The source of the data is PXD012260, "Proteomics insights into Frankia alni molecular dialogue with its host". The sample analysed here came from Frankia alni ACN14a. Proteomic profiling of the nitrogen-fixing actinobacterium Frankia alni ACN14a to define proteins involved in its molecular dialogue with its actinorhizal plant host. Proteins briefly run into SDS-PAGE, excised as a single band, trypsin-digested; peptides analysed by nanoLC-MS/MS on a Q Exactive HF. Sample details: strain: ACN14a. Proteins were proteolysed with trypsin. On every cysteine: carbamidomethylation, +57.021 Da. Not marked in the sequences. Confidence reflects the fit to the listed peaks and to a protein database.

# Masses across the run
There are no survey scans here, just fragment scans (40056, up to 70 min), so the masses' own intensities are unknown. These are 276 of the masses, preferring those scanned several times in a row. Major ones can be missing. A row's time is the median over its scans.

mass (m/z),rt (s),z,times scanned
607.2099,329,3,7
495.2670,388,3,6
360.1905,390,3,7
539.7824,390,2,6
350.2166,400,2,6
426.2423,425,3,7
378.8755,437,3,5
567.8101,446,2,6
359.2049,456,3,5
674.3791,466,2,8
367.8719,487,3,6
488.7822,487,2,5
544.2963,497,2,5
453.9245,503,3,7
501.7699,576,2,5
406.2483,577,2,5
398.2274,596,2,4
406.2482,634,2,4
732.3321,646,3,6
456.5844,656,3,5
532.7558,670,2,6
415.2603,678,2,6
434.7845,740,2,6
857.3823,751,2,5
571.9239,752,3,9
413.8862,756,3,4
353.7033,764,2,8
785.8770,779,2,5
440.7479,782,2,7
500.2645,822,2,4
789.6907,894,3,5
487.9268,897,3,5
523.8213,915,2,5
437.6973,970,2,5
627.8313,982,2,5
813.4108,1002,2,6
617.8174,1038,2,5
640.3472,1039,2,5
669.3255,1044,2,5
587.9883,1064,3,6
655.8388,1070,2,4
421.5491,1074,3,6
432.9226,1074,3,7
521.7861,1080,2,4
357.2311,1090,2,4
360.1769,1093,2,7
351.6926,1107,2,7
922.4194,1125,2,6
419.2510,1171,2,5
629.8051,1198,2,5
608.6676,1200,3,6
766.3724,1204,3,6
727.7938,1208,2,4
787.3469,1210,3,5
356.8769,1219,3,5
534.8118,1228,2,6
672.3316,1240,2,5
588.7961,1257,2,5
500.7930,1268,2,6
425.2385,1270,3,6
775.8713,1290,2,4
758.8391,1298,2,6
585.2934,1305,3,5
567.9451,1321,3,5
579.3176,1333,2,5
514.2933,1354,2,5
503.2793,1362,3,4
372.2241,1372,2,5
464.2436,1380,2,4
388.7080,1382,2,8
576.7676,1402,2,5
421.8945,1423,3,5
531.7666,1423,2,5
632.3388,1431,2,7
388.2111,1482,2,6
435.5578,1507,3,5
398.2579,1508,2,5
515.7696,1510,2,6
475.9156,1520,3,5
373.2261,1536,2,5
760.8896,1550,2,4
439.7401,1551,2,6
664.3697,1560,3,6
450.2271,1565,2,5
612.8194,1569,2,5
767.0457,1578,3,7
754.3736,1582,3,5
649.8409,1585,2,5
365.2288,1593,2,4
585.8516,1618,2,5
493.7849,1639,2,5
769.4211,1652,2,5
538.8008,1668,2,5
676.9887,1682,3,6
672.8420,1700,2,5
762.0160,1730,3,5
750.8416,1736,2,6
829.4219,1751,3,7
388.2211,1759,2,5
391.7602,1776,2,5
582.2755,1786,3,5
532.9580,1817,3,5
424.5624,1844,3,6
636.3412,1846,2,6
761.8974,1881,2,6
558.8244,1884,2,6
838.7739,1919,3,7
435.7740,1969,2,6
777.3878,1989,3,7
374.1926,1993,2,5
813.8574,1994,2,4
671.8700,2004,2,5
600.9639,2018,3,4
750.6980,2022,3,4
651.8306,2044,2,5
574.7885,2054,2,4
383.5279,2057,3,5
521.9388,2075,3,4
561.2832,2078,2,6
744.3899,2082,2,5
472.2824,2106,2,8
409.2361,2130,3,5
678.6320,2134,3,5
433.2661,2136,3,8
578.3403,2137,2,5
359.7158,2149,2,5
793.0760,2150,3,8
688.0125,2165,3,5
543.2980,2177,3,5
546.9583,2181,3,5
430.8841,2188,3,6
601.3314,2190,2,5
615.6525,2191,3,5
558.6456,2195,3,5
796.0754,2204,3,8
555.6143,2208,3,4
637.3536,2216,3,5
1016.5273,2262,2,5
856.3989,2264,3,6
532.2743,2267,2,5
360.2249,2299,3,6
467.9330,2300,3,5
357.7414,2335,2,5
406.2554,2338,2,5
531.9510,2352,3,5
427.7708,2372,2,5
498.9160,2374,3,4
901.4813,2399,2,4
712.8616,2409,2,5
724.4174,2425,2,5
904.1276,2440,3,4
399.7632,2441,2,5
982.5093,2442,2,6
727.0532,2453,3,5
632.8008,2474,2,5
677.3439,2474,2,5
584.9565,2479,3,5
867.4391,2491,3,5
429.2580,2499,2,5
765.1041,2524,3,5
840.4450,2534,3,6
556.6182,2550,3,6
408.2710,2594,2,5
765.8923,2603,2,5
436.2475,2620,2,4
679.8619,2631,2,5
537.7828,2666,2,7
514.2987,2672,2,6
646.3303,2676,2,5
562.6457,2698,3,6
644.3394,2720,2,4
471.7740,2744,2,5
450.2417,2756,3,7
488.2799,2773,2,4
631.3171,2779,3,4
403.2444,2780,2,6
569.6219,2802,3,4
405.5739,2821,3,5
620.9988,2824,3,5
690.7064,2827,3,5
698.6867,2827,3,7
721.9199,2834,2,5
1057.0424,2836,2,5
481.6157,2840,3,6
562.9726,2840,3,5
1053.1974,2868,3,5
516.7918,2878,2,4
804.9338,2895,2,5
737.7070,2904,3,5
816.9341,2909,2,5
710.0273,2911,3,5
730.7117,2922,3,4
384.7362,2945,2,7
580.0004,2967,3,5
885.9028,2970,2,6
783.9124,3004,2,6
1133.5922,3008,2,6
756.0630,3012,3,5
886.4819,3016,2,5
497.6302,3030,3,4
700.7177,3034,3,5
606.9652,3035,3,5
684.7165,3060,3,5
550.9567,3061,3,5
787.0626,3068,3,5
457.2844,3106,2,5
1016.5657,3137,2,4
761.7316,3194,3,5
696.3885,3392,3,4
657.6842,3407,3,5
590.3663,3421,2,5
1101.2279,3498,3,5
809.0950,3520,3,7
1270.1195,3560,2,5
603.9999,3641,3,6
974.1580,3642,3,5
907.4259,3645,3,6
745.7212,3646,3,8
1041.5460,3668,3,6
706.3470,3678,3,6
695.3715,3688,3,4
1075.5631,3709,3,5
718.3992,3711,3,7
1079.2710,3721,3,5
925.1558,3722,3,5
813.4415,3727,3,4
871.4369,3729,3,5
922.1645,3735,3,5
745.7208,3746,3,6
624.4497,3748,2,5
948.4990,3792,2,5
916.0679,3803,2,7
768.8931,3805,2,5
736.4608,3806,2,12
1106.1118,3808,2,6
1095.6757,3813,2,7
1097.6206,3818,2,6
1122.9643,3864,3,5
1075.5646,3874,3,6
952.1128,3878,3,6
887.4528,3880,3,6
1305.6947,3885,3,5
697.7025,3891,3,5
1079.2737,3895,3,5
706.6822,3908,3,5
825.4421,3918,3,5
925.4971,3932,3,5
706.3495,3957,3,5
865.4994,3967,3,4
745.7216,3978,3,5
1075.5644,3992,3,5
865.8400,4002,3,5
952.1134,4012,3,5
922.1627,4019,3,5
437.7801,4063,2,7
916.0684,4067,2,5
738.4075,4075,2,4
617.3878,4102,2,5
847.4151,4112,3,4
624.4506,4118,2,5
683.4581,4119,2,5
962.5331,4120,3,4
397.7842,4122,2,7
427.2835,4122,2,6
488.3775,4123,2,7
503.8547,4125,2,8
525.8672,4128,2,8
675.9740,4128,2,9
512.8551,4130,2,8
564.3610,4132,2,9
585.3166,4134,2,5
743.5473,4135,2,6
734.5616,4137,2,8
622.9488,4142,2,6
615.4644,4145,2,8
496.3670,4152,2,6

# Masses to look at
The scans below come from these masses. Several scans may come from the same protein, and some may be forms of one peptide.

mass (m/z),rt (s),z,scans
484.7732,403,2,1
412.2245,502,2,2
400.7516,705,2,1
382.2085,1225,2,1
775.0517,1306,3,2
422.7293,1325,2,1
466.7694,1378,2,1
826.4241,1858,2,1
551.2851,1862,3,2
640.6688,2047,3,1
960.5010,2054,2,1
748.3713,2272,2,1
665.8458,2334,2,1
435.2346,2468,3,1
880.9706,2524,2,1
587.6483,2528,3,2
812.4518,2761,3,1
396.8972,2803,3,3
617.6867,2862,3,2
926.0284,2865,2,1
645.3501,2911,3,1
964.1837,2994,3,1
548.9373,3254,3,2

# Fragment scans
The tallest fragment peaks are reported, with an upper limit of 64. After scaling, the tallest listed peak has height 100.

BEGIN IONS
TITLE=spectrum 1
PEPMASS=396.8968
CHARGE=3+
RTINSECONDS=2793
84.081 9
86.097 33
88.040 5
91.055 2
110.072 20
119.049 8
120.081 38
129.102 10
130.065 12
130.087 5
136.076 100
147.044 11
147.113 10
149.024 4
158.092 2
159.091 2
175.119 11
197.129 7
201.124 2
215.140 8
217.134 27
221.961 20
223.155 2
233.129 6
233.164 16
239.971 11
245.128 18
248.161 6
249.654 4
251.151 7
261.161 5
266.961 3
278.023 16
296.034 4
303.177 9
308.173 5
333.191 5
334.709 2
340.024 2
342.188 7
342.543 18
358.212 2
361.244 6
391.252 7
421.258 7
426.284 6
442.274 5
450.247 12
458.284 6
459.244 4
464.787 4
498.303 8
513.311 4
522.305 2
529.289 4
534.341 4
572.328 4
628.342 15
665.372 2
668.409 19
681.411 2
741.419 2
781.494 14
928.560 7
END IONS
Marked peaks: 136.076 immonium Y; 120.081 immonium F; 86.097 immonium L/I; 217.134 PF-CO internal; 110.072 immonium H; 668.409 y6; 342.543 y9+++; 245.128 PF internal; 233.164 FL-CO internal; 781.494 y7; 129.102 y1-H2O; 147.113 y1; 84.081 immonium K-NH3; 215.140 LT internal; 498.303 y4; 391.252 y7++; 251.151 IH internal; 197.129 LT-H2O internal; 928.560 y8; 421.258 LGIH internal; 233.129 a2; 361.244 y3; 248.161 y2; 308.173 GIH internal; 130.087 y1-NH3; 261.161 FL internal; 249.654 y4++; 464.787 y8++; 513.311 y9++; 223.155 IH-CO internal; 334.709 y6++; 358.212 PFL internal; 665.372 PFLGIH internal
First choice: YPFLGIHLTK
Reliability: 99%
Other candidates: -
Protein: Enzyme putative FAD/NAD(P)-binding domain (FRAAL4528, Q0RH63)

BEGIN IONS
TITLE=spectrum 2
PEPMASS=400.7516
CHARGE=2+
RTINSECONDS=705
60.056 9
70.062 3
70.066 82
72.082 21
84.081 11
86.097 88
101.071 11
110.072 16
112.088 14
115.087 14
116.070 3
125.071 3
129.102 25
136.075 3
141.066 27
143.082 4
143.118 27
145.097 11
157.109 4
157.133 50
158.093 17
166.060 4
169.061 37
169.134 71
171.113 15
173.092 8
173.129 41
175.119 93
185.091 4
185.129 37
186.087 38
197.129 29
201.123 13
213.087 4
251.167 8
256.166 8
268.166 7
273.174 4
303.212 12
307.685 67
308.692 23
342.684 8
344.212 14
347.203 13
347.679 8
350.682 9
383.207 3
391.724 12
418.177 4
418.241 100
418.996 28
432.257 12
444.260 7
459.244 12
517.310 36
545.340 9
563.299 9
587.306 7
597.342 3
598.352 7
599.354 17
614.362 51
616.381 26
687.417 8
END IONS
Marked peaks: 175.119 y1; 86.097 immonium L/I; 157.133 a2; 185.129 b2; 616.381 y5; 308.692 y5++; 158.093 y1-NH3; 599.354 y5-NH3; 344.212 y6++; 112.088 immonium R-NH3; 303.212 y2; 432.257 y3; 84.081 immonium K-NH3; 545.340 y4; 256.166 b3; 687.417 y6; 157.109 y1-H2O; 273.174 y4++
First choice: LAAIEKR
Reliability: 99%
Other candidates: -
Protein: Enzyme putative FAD/NAD(P)-binding domain (FRAAL4528, Q0RH63)

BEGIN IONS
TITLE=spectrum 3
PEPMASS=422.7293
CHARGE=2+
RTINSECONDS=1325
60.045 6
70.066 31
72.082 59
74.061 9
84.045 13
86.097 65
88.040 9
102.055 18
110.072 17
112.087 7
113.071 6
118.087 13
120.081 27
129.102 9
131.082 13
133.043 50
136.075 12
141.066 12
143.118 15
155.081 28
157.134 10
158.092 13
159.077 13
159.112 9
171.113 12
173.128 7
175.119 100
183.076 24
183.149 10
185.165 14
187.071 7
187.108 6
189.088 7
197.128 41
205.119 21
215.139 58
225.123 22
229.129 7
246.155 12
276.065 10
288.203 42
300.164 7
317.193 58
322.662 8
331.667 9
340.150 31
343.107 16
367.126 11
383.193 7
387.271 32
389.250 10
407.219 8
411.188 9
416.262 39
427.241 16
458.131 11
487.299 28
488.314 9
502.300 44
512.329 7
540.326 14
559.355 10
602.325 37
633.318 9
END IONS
Marked peaks: 175.119 y1; 86.097 immonium L/I; 72.082 immonium V; 317.193 y3; 215.139 a2; 416.262 y4; 602.325 y6; 340.150 b3-H2O; 487.299 y5; 225.123 b2-H2O; 102.055 a1; 143.118 AV-CO internal; 158.092 y1-NH3; 159.077 DA-CO internal; 84.045 immonium E-H2O; 171.113 AV internal; 246.155 y2; 88.040 immonium D; 411.188 b4-H2O; 187.071 DA internal; 229.129 y2-NH3; 112.087 immonium R-NH3; 300.164 y3-NH3
First choice: ELDAVAAR
Reliability: 99%
Other candidates: -
Protein: Probable oxidoreductase protein (FRAAL5875, Q0RDG9)

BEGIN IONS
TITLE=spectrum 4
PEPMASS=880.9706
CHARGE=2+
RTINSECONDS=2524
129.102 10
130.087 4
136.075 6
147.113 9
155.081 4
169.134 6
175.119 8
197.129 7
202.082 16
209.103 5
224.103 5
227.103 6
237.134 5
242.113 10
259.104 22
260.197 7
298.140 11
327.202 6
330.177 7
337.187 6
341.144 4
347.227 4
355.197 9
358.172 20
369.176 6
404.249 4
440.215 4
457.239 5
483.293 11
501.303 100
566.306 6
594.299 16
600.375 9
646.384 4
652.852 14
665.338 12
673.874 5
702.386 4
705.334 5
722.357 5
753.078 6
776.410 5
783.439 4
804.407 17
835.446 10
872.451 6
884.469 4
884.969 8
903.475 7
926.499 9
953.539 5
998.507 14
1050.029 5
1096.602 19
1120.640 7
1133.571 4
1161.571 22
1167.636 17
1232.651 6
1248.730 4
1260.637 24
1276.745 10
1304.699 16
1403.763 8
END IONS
Marked peaks: 501.303 y5; 1260.637 b12; 259.104 b3; 1161.571 b11; 358.172 b4; 1096.602 y10; 1167.636 y11; 594.299 b6; 1304.699 y12; 202.082 b2; 652.852 y12++; 998.507 b10; 665.338 b7; 483.293 y5-H2O; 129.102 y1-H2O; 242.113 PGS internal; 835.446 b9; 926.499 y8; 355.197 PGSL internal; 147.113 y1; 600.375 y6; 1403.763 y13; 330.177 a4; 260.197 y2; 197.129 VP internal; 872.451 prec-NH3++; 136.075 immonium Y; 566.306 a6; 169.134 VP-CO internal; 705.334 b8-NH3; 209.103 HA internal; 237.134 VH internal; 722.357 b8; 457.239 b5; 224.103 PGS-H2O internal; 341.144 b4-NH3; 404.249 y4; 155.081 PG internal; 440.215 b5-NH3; 130.087 y1-NH3; 1133.571 a11; 347.227 y3; 702.386 y13++
First choice: NSGVVHAGLYYVPGSLK
Reliability: 99%
Other candidates: -
Protein: Enzyme putative FAD/NAD(P)-binding domain (FRAAL4528, Q0RH63)

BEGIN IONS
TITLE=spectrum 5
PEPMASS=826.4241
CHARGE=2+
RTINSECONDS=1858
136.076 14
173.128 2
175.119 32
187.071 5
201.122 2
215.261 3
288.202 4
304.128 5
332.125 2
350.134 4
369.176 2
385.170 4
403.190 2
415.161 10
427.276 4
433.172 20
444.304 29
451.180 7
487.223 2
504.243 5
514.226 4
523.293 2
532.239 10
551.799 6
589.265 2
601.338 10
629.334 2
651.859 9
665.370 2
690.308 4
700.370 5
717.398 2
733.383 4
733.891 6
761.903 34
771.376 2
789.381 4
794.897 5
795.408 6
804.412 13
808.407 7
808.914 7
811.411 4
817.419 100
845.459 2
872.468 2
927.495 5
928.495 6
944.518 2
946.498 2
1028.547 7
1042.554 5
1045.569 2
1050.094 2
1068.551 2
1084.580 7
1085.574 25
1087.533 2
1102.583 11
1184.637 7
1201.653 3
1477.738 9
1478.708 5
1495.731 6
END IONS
Marked peaks: 817.419 prec-H2O++; 761.903 y14++; 175.119 y1; 444.304 y3; 1085.574 y10-NH3; 433.172 b4-H2O; 136.076 immonium Y; 1102.583 y10; 532.239 b5-H2O; 601.338 y11++; 1477.738 b14; 651.859 y12++; 1028.547 y9-NH3; 451.180 b4; 1084.580 y10-H2O; 1184.637 y11-NH3; 551.799 y10++; 928.495 y8-NH3 M+1; 733.891 y13++ M+1; 187.071 b2; 927.495 y8-NH3; 700.370 y6-NH3; 350.134 b3; 690.308 b7-H2O; 789.381 b8-H2O; 427.276 y3-NH3; 733.383 y13++; 1201.653 y11; 629.334 y5-NH3; 717.398 y6; 589.265 b6-H2O; 523.293 y9++; 845.459 y7; 173.128 TV-CO internal; 1045.569 y9; 332.125 b3-H2O; 201.122 TV internal; 944.518 y8
First choice: EGYTVGTVQASDLRR
Reliability: 99%
Other candidates: -
Protein: Enzyme putative FAD/NAD(P)-binding domain (FRAAL4528, Q0RH63)

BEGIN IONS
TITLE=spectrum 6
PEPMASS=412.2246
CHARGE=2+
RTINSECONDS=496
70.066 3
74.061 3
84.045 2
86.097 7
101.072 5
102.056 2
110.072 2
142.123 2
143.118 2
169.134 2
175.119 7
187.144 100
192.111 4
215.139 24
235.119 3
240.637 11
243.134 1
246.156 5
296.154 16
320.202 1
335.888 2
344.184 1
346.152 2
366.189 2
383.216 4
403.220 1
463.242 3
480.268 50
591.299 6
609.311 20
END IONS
Marked peaks: 187.144 a2; 480.268 y4; 215.139 b2; 609.311 y5; 296.154 y5-H2O++; 240.637 y4++; 175.119 y1; 86.097 immonium L/I; 591.299 y5-H2O; 246.156 y2; 383.216 y3; 235.119 PH internal; 74.061 a1; 70.066 immonium P; 463.242 y4-NH3; 110.072 immonium H; 366.189 y3-NH3; 102.056 immonium E; 84.045 immonium E-H2O; 243.134 IE internal; 403.220 prec-H2O++; 344.184 b3
First choice: TIEPHAR
Reliability: 99%
Other candidates: -
Protein: Enzyme putative FAD/NAD(P)-binding domain (FRAAL4528, Q0RH63)

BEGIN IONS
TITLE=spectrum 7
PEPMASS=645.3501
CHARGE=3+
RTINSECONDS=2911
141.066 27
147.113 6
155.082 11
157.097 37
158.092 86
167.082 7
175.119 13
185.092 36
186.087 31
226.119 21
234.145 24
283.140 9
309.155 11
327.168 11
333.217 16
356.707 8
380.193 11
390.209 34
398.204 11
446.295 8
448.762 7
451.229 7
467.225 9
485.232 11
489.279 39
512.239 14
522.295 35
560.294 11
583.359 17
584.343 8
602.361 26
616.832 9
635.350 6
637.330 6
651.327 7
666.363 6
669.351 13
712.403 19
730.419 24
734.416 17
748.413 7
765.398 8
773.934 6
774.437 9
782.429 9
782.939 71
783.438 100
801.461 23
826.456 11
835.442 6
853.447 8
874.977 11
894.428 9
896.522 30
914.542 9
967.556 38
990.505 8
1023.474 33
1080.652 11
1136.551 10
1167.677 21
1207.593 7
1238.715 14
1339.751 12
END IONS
Marked peaks: 783.438 y7; 158.092 a2; 782.939 y16++; 967.556 y9; 157.097 PS-CO internal; 185.092 PS internal; 186.087 b2; 896.522 y8; 234.145 y2; 1167.677 y11; 226.119 PGA internal; 712.403 y6; 583.359 y5; 734.416 y15++; 333.217 y3; 1238.715 y12; 1339.751 y13; 327.168 PGAT internal; 874.977 y18++; 1080.652 y10; 398.204 PGATA internal; 155.082 PG internal; 380.193 EHI internal; 826.456 y17++; 774.437 y16-NH3++; 283.140 b3; 467.225 b5; 446.295 y4; 584.343 y11++; 356.707 y6++; 451.229 IAEH internal; 448.762 y8++; 167.082 PS-H2O internal; 773.934 y16-H2O++; 147.113 y1
First choice: NAPSPGATASLAIAEHIVSK
Reliability: 99%
Other candidates: -
Protein: Enzyme putative FAD/NAD(P)-binding domain (FRAAL4528, Q0RH63)
Likely also present: VEHGLTQEELAQLVGASR, 3+, precursor 646.34. Ions: 175.119 y1; 390.209 y4; 489.279 y5; 602.361 y6; 637.330 b6; 730.419 y7; 801.461 y8; 894.428 b8; 914.542 y9; 1023.474 b9; 1207.593 b11

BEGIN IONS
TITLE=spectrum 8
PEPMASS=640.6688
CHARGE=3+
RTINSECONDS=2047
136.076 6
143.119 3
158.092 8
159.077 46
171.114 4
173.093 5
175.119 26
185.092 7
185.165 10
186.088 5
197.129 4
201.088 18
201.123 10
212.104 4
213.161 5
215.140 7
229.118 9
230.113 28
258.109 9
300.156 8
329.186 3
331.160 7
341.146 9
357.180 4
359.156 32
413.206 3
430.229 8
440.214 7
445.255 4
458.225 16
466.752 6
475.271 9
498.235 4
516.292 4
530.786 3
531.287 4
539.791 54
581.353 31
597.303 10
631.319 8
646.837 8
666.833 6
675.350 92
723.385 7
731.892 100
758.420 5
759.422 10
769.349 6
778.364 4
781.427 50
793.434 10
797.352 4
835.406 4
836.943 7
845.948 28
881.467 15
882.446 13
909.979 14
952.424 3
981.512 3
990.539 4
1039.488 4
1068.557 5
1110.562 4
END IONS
Marked peaks: 731.892 y13++; 675.350 y12++; 539.791 y9++; 781.427 y14++; 159.077 b2; 359.156 b4; 581.353 y5; 845.948 y15++; 230.113 b3; 175.119 y1; 201.088 AE internal; 458.225 b5; 881.467 y16++; 909.979 y17++; 201.123 EV-CO internal; 793.434 y7; 185.165 VI-CO internal; 597.303 y10++; 341.146 b4-H2O; 475.271 y8++; 258.109 GAE internal; 229.118 EV internal; 300.156 AEV internal; 646.837 y11++; 430.229 a5; 158.092 y1-NH3; 836.943 y15-H2O++; 723.385 y13-NH3++; 331.160 a4; 440.214 b5-H2O; 666.833 y12-NH3++; 466.752 y8-NH3++; 173.093 AE-CO internal; 213.161 VI internal; 357.180 GAEV internal; 531.287 y9-H2O++ M+1; 212.104 b3-H2O; 171.114 IG internal; 498.235 DERP internal; 143.119 IG-CO internal; 530.786 y9-H2O++
First choice: TGAEVIGVDERPDGVHLR
Reliability: 99%
Other candidates: -
Protein: Enzyme putative FAD/NAD(P)-binding domain (FRAAL4528, Q0RH63)

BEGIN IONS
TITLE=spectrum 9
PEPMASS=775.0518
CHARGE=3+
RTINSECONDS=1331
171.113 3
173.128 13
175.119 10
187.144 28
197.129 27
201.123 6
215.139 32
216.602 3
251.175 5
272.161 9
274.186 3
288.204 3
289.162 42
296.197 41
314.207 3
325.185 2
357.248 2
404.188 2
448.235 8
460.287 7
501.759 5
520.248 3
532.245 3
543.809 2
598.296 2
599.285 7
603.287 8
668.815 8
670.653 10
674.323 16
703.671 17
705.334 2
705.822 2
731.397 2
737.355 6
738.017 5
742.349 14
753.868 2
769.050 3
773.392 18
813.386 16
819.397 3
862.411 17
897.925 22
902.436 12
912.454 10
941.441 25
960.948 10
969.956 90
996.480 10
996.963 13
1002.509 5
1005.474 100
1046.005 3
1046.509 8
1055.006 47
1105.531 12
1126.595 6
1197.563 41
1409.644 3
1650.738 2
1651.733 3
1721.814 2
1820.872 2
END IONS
Marked peaks: 1005.474 y21++; 969.956 y20++; 1055.006 y22++; 289.162 y3; 296.197 b3-H2O; 1197.563 y12; 215.139 b2; 187.144 a2; 197.129 b2-H2O; 941.441 y19++; 897.925 y18++; 773.392 y8; 703.671 y22+++; 862.411 y17++; 674.323 y7; 996.963 y21-NH3++; 173.128 TV-CO internal; 1105.531 y23++; 902.436 y9; 996.480 y21-H2O++; 175.119 y1; 960.948 y20-H2O++; 670.653 y21+++; 272.161 TVA internal; 603.287 y6; 1046.509 b22++; 599.285 y12++; 1126.595 b12; 737.355 y23+++; 201.123 TV internal; 314.207 b3; 1046.005 y22-H2O++; 1409.644 y14; 769.050 prec-H2O+++; 520.248 y10++; 171.113 VA internal; 532.245 y5; 404.188 y4; 705.334 y14++
First choice: LTVAGSASARPN(deam)GTHEVAAQDGGR
Reliability: 99%
Other candidates: -
Protein: Enzyme putative FAD/NAD(P)-binding domain (FRAAL4528, Q0RH63)

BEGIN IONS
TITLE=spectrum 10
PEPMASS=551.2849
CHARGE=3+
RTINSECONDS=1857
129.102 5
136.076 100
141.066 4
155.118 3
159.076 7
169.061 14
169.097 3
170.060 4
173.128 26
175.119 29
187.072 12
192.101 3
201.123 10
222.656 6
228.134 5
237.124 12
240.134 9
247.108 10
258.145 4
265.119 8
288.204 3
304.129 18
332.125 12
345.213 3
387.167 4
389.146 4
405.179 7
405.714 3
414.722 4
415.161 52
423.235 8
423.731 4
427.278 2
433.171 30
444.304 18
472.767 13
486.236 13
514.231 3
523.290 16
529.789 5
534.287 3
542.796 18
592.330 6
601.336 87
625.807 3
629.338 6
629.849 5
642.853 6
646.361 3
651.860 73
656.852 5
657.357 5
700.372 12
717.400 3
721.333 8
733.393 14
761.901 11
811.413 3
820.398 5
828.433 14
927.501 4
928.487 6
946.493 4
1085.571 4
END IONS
Same neutral mass as scan 5, in a different charge state and at about the same time. The peaks in common include that scan's y1, y3, y6, y9++, y11++, y12++, y13++ and y14++.
Marked peaks: 136.076 immonium Y; 601.336 y11++; 651.860 y12++; 433.171 b4-H2O; 175.119 y1; 173.128 TV-CO internal; 444.304 y3; 542.796 y10-H2O++; 523.290 y9++; 733.393 y13++; 828.433 y7-NH3; 169.061 b2-H2O; 472.767 y8++; 332.125 b3-H2O; 700.372 y6-NH3; 187.072 b2; 237.124 YT-CO internal; 761.901 y14++; 201.123 TV internal; 247.108 YT-H2O internal; 240.134 TVG-H2O internal; 423.235 y7++; 265.119 YT internal; 159.076 a2; 629.338 y5-NH3; 642.853 y12-H2O++; 222.656 y3++; 592.330 y11-H2O++; 228.134 VQ internal; 927.501 y8-NH3; 1085.571 y10-NH3; 414.722 y7-NH3++; 258.145 TVG internal; 717.400 y6; 646.361 y5; 427.278 y3-NH3
First choice: EGYTVGTVQASDLRR
Reliability: 99%
Other candidates: -
Protein: Enzyme putative FAD/NAD(P)-binding domain (FRAAL4528, Q0RH63)

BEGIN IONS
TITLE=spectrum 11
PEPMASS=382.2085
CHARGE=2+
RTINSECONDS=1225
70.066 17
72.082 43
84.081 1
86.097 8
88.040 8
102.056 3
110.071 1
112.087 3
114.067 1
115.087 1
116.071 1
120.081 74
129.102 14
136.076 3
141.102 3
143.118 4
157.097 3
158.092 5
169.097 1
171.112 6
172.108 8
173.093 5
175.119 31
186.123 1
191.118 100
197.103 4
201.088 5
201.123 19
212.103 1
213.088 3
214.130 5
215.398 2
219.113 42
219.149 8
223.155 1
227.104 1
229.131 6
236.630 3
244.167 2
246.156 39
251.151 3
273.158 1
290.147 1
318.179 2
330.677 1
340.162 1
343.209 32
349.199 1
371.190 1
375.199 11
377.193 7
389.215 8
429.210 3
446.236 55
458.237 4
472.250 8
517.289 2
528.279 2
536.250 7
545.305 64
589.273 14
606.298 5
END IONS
Marked peaks: 191.118 a2; 120.081 immonium F; 545.305 y5; 446.236 y4; 72.082 immonium V; 219.113 b2; 246.156 y2; 175.119 y1; 375.199 y3; 389.215 b4; 229.131 y2-NH3; 171.112 VA internal; 201.088 AE internal; 173.093 AE-CO internal; 158.092 y1-NH3; 143.118 VA-CO internal; 112.087 immonium R-NH3; 429.210 y4-NH3; 102.056 immonium E; 528.279 y5-NH3; 318.179 b3; 273.158 y5++; 371.190 VAEA internal
First choice: AFVAEAR
Reliability: 99%
Other candidates: -
Protein: Enzyme putative FAD/NAD(P)-binding domain (FRAAL4528, Q0RH63)

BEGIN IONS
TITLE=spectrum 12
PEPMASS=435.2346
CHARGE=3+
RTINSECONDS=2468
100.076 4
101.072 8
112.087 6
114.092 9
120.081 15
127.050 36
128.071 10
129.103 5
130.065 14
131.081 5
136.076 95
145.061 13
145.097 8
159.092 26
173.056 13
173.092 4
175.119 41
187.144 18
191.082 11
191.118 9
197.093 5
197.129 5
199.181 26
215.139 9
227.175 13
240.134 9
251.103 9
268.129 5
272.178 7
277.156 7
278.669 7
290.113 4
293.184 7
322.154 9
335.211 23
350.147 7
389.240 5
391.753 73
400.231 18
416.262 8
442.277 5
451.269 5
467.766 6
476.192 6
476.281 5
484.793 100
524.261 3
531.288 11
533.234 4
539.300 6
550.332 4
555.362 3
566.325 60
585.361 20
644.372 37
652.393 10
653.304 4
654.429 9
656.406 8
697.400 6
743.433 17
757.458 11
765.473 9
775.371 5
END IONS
Marked peaks: 484.793 y7++; 136.076 immonium Y; 391.753 y6++; 566.325 y8++; 175.119 y1; 199.181 LL-CO internal; 159.092 immonium W; 335.211 y5++; 400.231 y3; 145.061 a2; 173.056 b2; 227.175 LL internal; 652.393 y5-NH3; 322.154 YW-CO internal; 765.473 y6-NH3; 101.072 immonium Q; 278.669 y4++; 350.147 YW internal; 539.300 y4-NH3; 112.087 immonium R-NH3; 476.281 y7-NH3++
First choice: GDYWLLRPQR
Reliability: 99%
Other candidates: -
Protein: Enzyme putative FAD/NAD(P)-binding domain (FRAAL4528, Q0RH63)

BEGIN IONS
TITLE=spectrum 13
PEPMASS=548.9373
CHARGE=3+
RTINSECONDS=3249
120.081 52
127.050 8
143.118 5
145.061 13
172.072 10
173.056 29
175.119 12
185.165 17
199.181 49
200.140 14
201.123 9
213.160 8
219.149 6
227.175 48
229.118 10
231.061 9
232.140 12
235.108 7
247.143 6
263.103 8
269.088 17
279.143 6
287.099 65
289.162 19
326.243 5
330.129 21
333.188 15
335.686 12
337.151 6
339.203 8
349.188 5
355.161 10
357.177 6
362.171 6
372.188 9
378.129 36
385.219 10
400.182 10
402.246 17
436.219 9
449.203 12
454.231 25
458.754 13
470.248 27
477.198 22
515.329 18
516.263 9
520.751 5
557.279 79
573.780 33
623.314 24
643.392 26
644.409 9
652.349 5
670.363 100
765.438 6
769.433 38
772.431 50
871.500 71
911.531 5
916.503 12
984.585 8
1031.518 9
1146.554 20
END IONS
Marked peaks: 670.363 y6; 557.279 y5; 287.099 b3; 120.081 immonium F; 769.433 y7; 378.129 DDF internal; 573.780 y10++; 173.056 b2; 470.248 y4; 623.314 y11++; 477.198 VDDF internal; 330.129 VDD internal; 1146.554 y10; 185.165 LV-CO internal; 269.088 b3-H2O; 333.188 y3; 458.754 y8++; 145.061 a2; 916.503 y8; 335.686 y6++; 232.140 y2; 175.119 y1; 385.219 y7++; 172.072 GN internal; 400.182 b4; 1031.518 y9; 516.263 y9++; 372.188 a4; 201.123 LS internal; 231.061 DD internal; 213.160 LV internal; 263.103 DF internal; 235.108 DF-CO internal; 219.149 FV-CO internal; 247.143 FV internal; 362.171 DFV internal; 279.143 y5++; 652.349 y6-H2O
First choice: DGNLVDDFVLSHTGR
Reliability: 99%
Other candidates: -
Protein: Enzyme putative FAD/NAD(P)-binding domain (FRAAL4528, Q0RH63)

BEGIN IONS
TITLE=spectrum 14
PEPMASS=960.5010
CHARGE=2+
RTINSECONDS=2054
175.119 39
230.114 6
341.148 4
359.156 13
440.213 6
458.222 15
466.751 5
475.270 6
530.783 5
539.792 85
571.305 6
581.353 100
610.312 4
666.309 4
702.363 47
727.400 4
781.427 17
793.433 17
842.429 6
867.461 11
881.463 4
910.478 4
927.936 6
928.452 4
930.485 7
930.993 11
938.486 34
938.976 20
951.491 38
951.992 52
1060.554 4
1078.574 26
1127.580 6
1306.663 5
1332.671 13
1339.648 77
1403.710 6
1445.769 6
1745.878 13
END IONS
Same neutral mass as scan 8, at another charge and at about the same time. Recurring here: that scan's b4, b5, y1, y5, y7, y9++, y14++ and y16++.
Marked peaks: 581.353 y5; 539.792 y9++; 1339.648 b13; 951.992 prec-NH3++; 175.119 y1; 951.491 prec-H2O++; 1078.574 y9; 793.433 y7; 781.427 y14++; 458.222 b5; 359.156 b4; 1332.671 y12-NH3; 1745.878 b17; 571.305 b6; 440.213 b5-H2O; 842.429 b9; 1445.769 y13-NH3; 1127.580 b11; 230.114 b3; 530.783 y9-H2O++; 610.312 b7-H2O; 1060.554 y9-H2O; 341.148 b4-H2O; 727.400 b8; 881.463 y16++
First choice: TGAEVIGVDERPDGVHLR
Reliability: 99%
Other candidates: -
Protein: Enzyme putative FAD/NAD(P)-binding domain (FRAAL4528, Q0RH63)

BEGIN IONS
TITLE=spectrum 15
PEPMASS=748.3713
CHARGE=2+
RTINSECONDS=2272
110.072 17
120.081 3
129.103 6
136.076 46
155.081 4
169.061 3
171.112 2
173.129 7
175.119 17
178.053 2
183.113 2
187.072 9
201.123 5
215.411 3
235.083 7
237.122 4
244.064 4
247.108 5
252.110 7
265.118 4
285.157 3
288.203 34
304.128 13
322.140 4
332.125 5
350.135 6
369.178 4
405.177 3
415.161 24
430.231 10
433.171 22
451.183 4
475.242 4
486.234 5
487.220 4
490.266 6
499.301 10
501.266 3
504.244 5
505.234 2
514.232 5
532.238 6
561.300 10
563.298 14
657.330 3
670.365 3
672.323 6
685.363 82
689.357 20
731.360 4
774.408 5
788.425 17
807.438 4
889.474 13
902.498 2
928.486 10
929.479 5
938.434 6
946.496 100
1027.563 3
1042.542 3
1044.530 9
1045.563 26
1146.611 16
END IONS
Against scan 10, this peptide measures about 156.10 Da lighter. Shared peaks include scan 10's b2 and y1. Shifted by that mass: scan 10's y3 to 288.203 (y2 here), y5 to 490.266 (y4 here), y6 to 561.300 (y5 here).
Marked peaks: 946.496 y9; 136.076 immonium Y; 288.203 y2; 1045.563 y10; 433.171 b4-H2O; 689.357 y6; 788.425 y7; 175.119 y1; 1146.611 y11; 889.474 y8; 561.300 y5; 928.486 y9-H2O; 187.072 b2; 173.129 TV-CO internal; 532.238 b5-H2O; 350.135 b3; 490.266 y4; 332.125 b3-H2O; 247.108 YT-H2O internal; 201.123 TV internal; 265.118 YT internal; 451.183 b4; 322.140 a3; 237.122 YT-CO internal; 169.061 b2-H2O; 183.113 TV-H2O internal
First choice: EGYTVGTVQASDLR
Reliability: 99%
Other candidates: -
Protein: Enzyme putative FAD/NAD(P)-binding domain (FRAAL4528, Q0RH63)

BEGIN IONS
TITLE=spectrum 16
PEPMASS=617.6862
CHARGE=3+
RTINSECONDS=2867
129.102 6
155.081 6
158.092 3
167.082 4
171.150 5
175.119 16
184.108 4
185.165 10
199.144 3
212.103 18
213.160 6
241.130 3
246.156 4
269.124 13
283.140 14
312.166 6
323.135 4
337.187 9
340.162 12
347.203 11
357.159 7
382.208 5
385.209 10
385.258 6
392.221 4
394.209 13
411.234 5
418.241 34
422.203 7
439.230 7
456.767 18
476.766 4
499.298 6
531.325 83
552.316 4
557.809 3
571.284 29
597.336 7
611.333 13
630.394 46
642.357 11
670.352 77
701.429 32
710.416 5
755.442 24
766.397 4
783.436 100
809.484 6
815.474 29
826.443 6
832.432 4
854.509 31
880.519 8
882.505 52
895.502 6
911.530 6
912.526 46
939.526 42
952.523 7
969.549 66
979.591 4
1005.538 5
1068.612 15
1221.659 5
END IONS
Marked peaks: 783.436 b7; 531.325 y5; 670.352 b6; 969.549 y10; 882.505 b8; 912.526 y9; 630.394 y6; 939.526 b9; 418.241 y4; 701.429 y7; 854.509 a8; 815.474 y8; 571.284 b5; 755.442 a7; 456.767 y9++; 212.103 PN internal; 175.119 y1; 1068.612 y11; 283.140 PNA internal; 611.333 b12++; 269.124 GPN internal; 340.162 GPNA internal; 642.357 a6; 347.203 y3; 185.165 VL-CO internal; 952.523 y10-NH3; 895.502 y9-NH3; 213.160 VL internal; 911.530 a9; 155.081 GP internal; 1221.659 b12; 382.208 PNAV internal; 246.156 y2; 476.766 y10-NH3++; 184.108 b3-H2O++; 392.221 b7++; 158.092 y1-NH3
First choice: RIDGEVLVGPNAVLATAR
Reliability: 99%
Other candidates: -
Protein: Enzyme putative FAD/NAD(P)-binding domain (FRAAL4528, Q0RH63)

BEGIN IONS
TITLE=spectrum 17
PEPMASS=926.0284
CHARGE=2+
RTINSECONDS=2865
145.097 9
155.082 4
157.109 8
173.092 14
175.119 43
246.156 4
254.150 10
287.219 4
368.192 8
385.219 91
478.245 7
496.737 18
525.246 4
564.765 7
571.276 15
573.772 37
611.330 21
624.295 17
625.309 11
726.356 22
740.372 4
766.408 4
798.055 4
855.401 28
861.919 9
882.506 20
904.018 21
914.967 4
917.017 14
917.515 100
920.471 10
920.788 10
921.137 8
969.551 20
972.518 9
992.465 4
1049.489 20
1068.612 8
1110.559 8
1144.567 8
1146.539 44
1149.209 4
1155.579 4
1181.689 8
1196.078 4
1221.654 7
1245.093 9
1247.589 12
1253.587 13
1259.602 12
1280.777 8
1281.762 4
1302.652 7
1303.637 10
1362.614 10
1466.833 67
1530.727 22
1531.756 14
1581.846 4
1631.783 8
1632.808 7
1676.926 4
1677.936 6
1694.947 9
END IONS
The same neutral mass as scan 16, at another charge and at about the same time. Recurring here: that scan's b5, b8, b12, b12++, y1, y2, y10 and y11.
Marked peaks: 917.515 prec-NH3++; 385.219 b3; 1466.833 y15; 175.119 y1; 611.330 b12++; 882.506 b8; 969.551 y10; 571.276 b5; 917.017 prec-H2O++; 254.150 VGP internal; 1694.947 y17; 368.192 b3-NH3; 1280.777 y13; 1068.612 y11; 1181.689 y12; 157.109 y1-H2O; 1221.654 b12; 1677.936 y17-NH3; 155.082 GP internal; 246.156 y2; 1581.846 y16; 1676.926 b17; 766.408 b7-NH3
First choice: RIDGEVLVGPNAVLATAR
Reliability: 99%
Other candidates: -
Protein: Enzyme putative FAD/NAD(P)-binding domain (FRAAL4528, Q0RH63)
Likely also present: ATVDGDERPITFIDTPGHETFTAMR, 3+, precursor 926.44. Ions: 173.092 b2; 478.245 y4; 625.309 y5; 726.356 y6; 855.401 y7; 992.465 y8; 1146.539 y10; 1247.589 y11; 1362.614 y12; 1631.783 b15

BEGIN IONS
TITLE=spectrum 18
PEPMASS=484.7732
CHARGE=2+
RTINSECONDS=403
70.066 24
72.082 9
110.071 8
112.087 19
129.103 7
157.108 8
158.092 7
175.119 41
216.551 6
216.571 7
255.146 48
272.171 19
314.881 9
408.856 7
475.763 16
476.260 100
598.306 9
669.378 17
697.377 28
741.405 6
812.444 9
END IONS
Marked peaks: 476.260 prec-NH3++; 255.146 y2-NH3; 175.119 y1; 697.377 b7; 70.066 immonium P; 112.087 immonium R-NH3; 272.171 y2; 669.378 a7; 475.763 prec-H2O++; 812.444 y8; 598.306 b6; 72.082 immonium V; 157.108 y1-H2O; 158.092 y1-NH3; 741.405 y7
First choice: RAQANGVPR
Reliability: 99%
Other candidates: -
Protein: Enzyme putative FAD/NAD(P)-binding domain (FRAAL4528, Q0RH63)

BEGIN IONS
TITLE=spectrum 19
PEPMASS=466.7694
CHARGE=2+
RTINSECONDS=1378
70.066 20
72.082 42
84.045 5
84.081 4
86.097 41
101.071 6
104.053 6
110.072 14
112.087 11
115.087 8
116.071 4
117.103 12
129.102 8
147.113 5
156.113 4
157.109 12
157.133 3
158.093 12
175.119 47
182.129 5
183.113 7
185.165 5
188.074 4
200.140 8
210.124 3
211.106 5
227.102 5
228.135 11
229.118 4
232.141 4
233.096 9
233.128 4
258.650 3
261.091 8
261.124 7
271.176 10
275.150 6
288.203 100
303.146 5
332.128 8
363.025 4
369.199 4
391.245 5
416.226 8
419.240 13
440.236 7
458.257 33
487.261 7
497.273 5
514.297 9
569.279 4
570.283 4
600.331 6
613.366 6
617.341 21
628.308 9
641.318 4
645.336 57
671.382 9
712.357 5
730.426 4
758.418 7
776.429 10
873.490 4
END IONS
Marked peaks: 288.203 y2; 645.336 b5; 175.119 y1; 72.082 immonium V; 86.097 immonium L/I; 458.257 prec-NH3++; 617.341 a5; 70.066 immonium P; 419.240 b3; 157.109 y1-H2O; 158.093 y1-NH3; 112.087 immonium R-NH3; 776.429 y6; 271.176 y2-NH3; 514.297 y4; 628.308 b5-NH3; 758.418 b6; 613.366 y5; 391.245 a3; 227.102 PE internal; 84.045 immonium E-H2O; 303.146 b2-NH3; 497.273 y4-NH3; 730.426 a6; 258.650 b4++
First choice: RYVPELR
Reliability: 99%
Other candidates: -
Protein: Enzyme putative FAD/NAD(P)-binding domain (FRAAL4528, Q0RH63)

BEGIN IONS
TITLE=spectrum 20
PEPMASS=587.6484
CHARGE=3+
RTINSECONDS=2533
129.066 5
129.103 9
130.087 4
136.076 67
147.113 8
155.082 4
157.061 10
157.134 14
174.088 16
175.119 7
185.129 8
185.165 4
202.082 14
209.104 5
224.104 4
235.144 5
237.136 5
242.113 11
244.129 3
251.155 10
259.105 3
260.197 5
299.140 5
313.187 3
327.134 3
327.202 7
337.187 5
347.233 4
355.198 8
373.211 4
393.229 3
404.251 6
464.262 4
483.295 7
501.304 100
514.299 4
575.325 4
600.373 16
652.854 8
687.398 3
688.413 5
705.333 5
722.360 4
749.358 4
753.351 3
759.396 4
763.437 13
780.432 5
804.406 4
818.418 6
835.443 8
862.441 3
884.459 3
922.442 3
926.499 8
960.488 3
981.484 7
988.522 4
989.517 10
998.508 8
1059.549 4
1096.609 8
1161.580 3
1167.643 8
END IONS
The same neutral mass as scan 4, at another charge and at about the same time. The peaks in common include scan 4's y3, y4, y5, y6, y8, y10, y11 and y12++.
Marked peaks: 501.304 y5; 136.076 immonium Y; 174.088 a2; 600.373 y6; 202.082 b2; 763.437 y7; 242.113 PGS internal; 251.155 y5++; 129.103 y1-H2O; 355.198 PGSL internal; 1167.643 y11; 147.113 y1; 926.499 y8; 1096.609 y10; 835.443 b9; 652.854 y12++; 998.508 b10; 483.295 y5-H2O; 981.484 b10-NH3; 404.251 y4; 818.418 b9-NH3; 237.136 VH internal; 260.197 y2; 209.104 HA internal; 129.066 AG internal; 299.140 YY-CO internal; 780.432 y15++; 705.333 b8-NH3; 130.087 y1-NH3; 575.325 y11-H2O++; 155.082 PG internal; 722.360 b8; 347.233 y3; 224.104 PGS-H2O internal; 1161.580 b11; 327.134 YY internal; 259.105 b3; 244.129 SGV internal
First choice: NSGVVHAGLYYVPGSLK
Reliability: 99%
Other candidates: -
Protein: Enzyme putative FAD/NAD(P)-binding domain (FRAAL4528, Q0RH63)

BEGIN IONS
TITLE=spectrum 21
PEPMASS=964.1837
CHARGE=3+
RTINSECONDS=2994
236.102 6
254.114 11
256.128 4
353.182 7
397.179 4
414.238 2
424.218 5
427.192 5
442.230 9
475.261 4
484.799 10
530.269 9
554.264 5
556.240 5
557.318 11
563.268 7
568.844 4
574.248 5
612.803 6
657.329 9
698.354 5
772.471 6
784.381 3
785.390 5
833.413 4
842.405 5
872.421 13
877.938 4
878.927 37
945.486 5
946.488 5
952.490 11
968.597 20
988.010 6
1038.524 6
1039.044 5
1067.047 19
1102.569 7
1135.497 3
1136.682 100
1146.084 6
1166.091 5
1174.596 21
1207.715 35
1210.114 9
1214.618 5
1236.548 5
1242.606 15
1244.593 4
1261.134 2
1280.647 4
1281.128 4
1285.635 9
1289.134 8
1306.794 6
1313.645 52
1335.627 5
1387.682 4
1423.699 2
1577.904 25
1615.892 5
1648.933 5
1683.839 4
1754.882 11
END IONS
Marked peaks: 1136.682 y12; 1313.645 b15; 1207.715 y13; 1577.904 y17; 968.597 y10; 1242.606 b14; 872.421 b10; 1754.882 b20; 484.799 y10++; 530.269 b6; 442.230 PSSVA internal; 657.329 b15++; 563.268 b13-H2O++; 772.471 y8; 1306.794 y14; 612.803 b14-H2O++; 1214.618 a14; 698.354 b8; 785.390 b9; 1648.933 y18; 877.938 b20++; 833.413 b19-H2O++; 256.128 PAS internal; 568.844 y12++; 475.261 y5; 1683.839 b19; 784.381 b18-NH3++
First choice: TRGSGAPASSPSSVAPSSVAPAPVALITGAAR
Reliability: 90%
Other candidates: -
Protein: Probable oxidoreductase protein (FRAAL5875, Q0RDG9)

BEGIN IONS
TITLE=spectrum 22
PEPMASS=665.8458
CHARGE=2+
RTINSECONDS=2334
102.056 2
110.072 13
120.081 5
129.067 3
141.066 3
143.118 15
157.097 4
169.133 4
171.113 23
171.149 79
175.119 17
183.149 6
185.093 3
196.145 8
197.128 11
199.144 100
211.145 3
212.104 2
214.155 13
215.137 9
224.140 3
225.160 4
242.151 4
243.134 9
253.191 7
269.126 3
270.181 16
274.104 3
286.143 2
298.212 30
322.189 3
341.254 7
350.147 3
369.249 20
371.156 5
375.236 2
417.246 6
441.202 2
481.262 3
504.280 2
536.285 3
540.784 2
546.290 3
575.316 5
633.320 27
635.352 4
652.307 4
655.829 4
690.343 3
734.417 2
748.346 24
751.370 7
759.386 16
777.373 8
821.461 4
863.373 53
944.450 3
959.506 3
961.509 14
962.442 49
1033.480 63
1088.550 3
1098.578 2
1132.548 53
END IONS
Marked peaks: 199.144 b2; 171.149 a2; 1033.480 y9; 1132.548 y10; 863.373 y7; 962.442 y8; 298.212 b3; 633.320 y5; 748.346 y6; 171.113 VA internal; 369.249 b4; 175.119 y1; 270.181 VVA internal; 143.118 VA-CO internal; 243.134 EL internal; 215.137 EL-CO internal; 341.254 a4; 417.246 y3; 546.290 y4; 102.056 immonium E
First choice: VVVAVDDSELER
Reliability: 99%
Other candidates: -
Protein: Enzyme putative FAD/NAD(P)-binding domain (FRAAL4528, Q0RH63)
Likely also present: GDLIHVVSPNGQSDAEISR, 3+, precursor 665.34. Ions: 375.236 y3; 504.280 y4; 536.285 b5; 575.316 y5; 635.352 b6; 690.343 y6; 734.417 b7; 777.373 y7

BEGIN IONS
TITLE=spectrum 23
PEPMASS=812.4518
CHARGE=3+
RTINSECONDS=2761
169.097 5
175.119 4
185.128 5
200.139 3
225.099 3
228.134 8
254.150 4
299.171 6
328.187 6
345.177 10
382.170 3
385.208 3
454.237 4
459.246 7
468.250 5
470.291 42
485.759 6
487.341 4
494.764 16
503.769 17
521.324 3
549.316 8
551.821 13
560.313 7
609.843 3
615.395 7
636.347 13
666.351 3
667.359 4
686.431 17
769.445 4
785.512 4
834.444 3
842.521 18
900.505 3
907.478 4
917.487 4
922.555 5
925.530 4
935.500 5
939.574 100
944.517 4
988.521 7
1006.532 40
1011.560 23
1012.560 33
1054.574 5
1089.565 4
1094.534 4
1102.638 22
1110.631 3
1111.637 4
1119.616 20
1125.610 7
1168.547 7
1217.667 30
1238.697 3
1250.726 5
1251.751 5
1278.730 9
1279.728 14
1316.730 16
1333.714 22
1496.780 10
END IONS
Marked peaks: 939.574 y9; 470.291 y9++; 1006.532 b11; 1012.560 y19++; 1217.667 y11; 1102.638 y10; 1333.714 b14; 1119.616 b12; 842.521 y8; 503.769 b11++; 686.431 y6; 494.764 b11-H2O++; 1316.730 y12; 636.347 b7; 551.821 y10++; 1496.780 b15; 549.316 b6; 228.134 b3; 560.313 b12++; 988.521 b11-H2O; 615.395 y5; 459.246 b10-H2O++; 328.187 IVD internal; 299.171 b4; 935.500 b10; 922.555 y9-NH3; 468.250 b10++; 185.128 AL internal; 917.487 b10-H2O; 254.150 PGV internal; 487.341 y4; 667.359 b14++; 900.505 y17++; 609.843 b13++; 834.444 b9; 225.099 HS internal; 200.139 a3; 521.324 a6
First choice: GVAALHSPTTAIVDYPGVAQALRK
Reliability: 99%
Other candidates: -
Protein: Enzyme putative FAD/NAD(P)-binding domain (FRAAL4528, Q0RH63)

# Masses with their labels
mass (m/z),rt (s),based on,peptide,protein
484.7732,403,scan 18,RAQANGVPR,Enzyme putative FAD/NAD(P)-binding domain (Q0RH63)
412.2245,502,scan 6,TIEPHAR,Enzyme putative FAD/NAD(P)-binding domain (Q0RH63)
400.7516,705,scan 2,LAAIEKR,Enzyme putative FAD/NAD(P)-binding domain (Q0RH63)
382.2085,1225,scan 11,AFVAEAR,Enzyme putative FAD/NAD(P)-binding domain (Q0RH63)
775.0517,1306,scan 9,LTVAGSASARPN(deam)GTHEVAAQDGGR,Enzyme putative FAD/NAD(P)-binding domain (Q0RH63)
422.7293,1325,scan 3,ELDAVAAR,Probable oxidoreductase protein (Q0RDG9)
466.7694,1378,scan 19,RYVPELR,Enzyme putative FAD/NAD(P)-binding domain (Q0RH63)
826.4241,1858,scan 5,EGYTVGTVQASDLRR,Enzyme putative FAD/NAD(P)-binding domain (Q0RH63)
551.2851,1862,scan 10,EGYTVGTVQASDLRR,Enzyme putative FAD/NAD(P)-binding domain (Q0RH63)
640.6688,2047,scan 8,TGAEVIGVDERPDGVHLR,Enzyme putative FAD/NAD(P)-binding domain (Q0RH63)
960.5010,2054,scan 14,TGAEVIGVDERPDGVHLR,Enzyme putative FAD/NAD(P)-binding domain (Q0RH63)
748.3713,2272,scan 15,EGYTVGTVQASDLR,Enzyme putative FAD/NAD(P)-binding domain (Q0RH63)
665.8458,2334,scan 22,VVVAVDDSELER,Enzyme putative FAD/NAD(P)-binding domain (Q0RH63)
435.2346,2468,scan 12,GDYWLLRPQR,Enzyme putative FAD/NAD(P)-binding domain (Q0RH63)
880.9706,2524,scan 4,NSGVVHAGLYYVPGSLK,Enzyme putative FAD/NAD(P)-binding domain (Q0RH63)
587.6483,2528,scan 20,NSGVVHAGLYYVPGSLK,Enzyme putative FAD/NAD(P)-binding domain (Q0RH63)
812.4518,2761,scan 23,GVAALHSPTTAIVDYPGVAQALRK,Enzyme putative FAD/NAD(P)-binding domain (Q0RH63)
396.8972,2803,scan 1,YPFLGIHLTK,Enzyme putative FAD/NAD(P)-binding domain (Q0RH63)
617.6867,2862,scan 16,RIDGEVLVGPNAVLATAR,Enzyme putative FAD/NAD(P)-binding domain (Q0RH63)
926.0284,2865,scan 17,RIDGEVLVGPNAVLATAR,Enzyme putative FAD/NAD(P)-binding domain (Q0RH63)
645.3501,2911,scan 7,NAPSPGATASLAIAEHIVSK,Enzyme putative FAD/NAD(P)-binding domain (Q0RH63)
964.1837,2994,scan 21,TRGSGAPASSPSSVAPSSVAPAPVALITGAAR,Probable oxidoreductase protein (Q0RDG9)
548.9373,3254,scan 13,DGNLVDDFVLSHTGR,Enzyme putative FAD/NAD(P)-binding domain (Q0RH63)

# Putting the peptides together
- Scans 1, 2, 4, 5, 6, 7, 8, 9, 10, 11, 12, 13, 14, 15, 16, 17, 18, 19, 20, 22 and 23: 17 peptides of Enzyme putative FAD/NAD(P)-binding domain (FRAAL4528, Q0RH63). These scans cover residues 16-32, 60-86, 97-127, 138-179, 221-230, 246-288, 318-331, 350-364 and 370-389 of its 396 residues.
- Scans 3 and 21: 2 peptides of Probable oxidoreductase protein (FRAAL5875, Q0RDG9). These scans cover residues 2-33 and 72-79 of its 278 residues.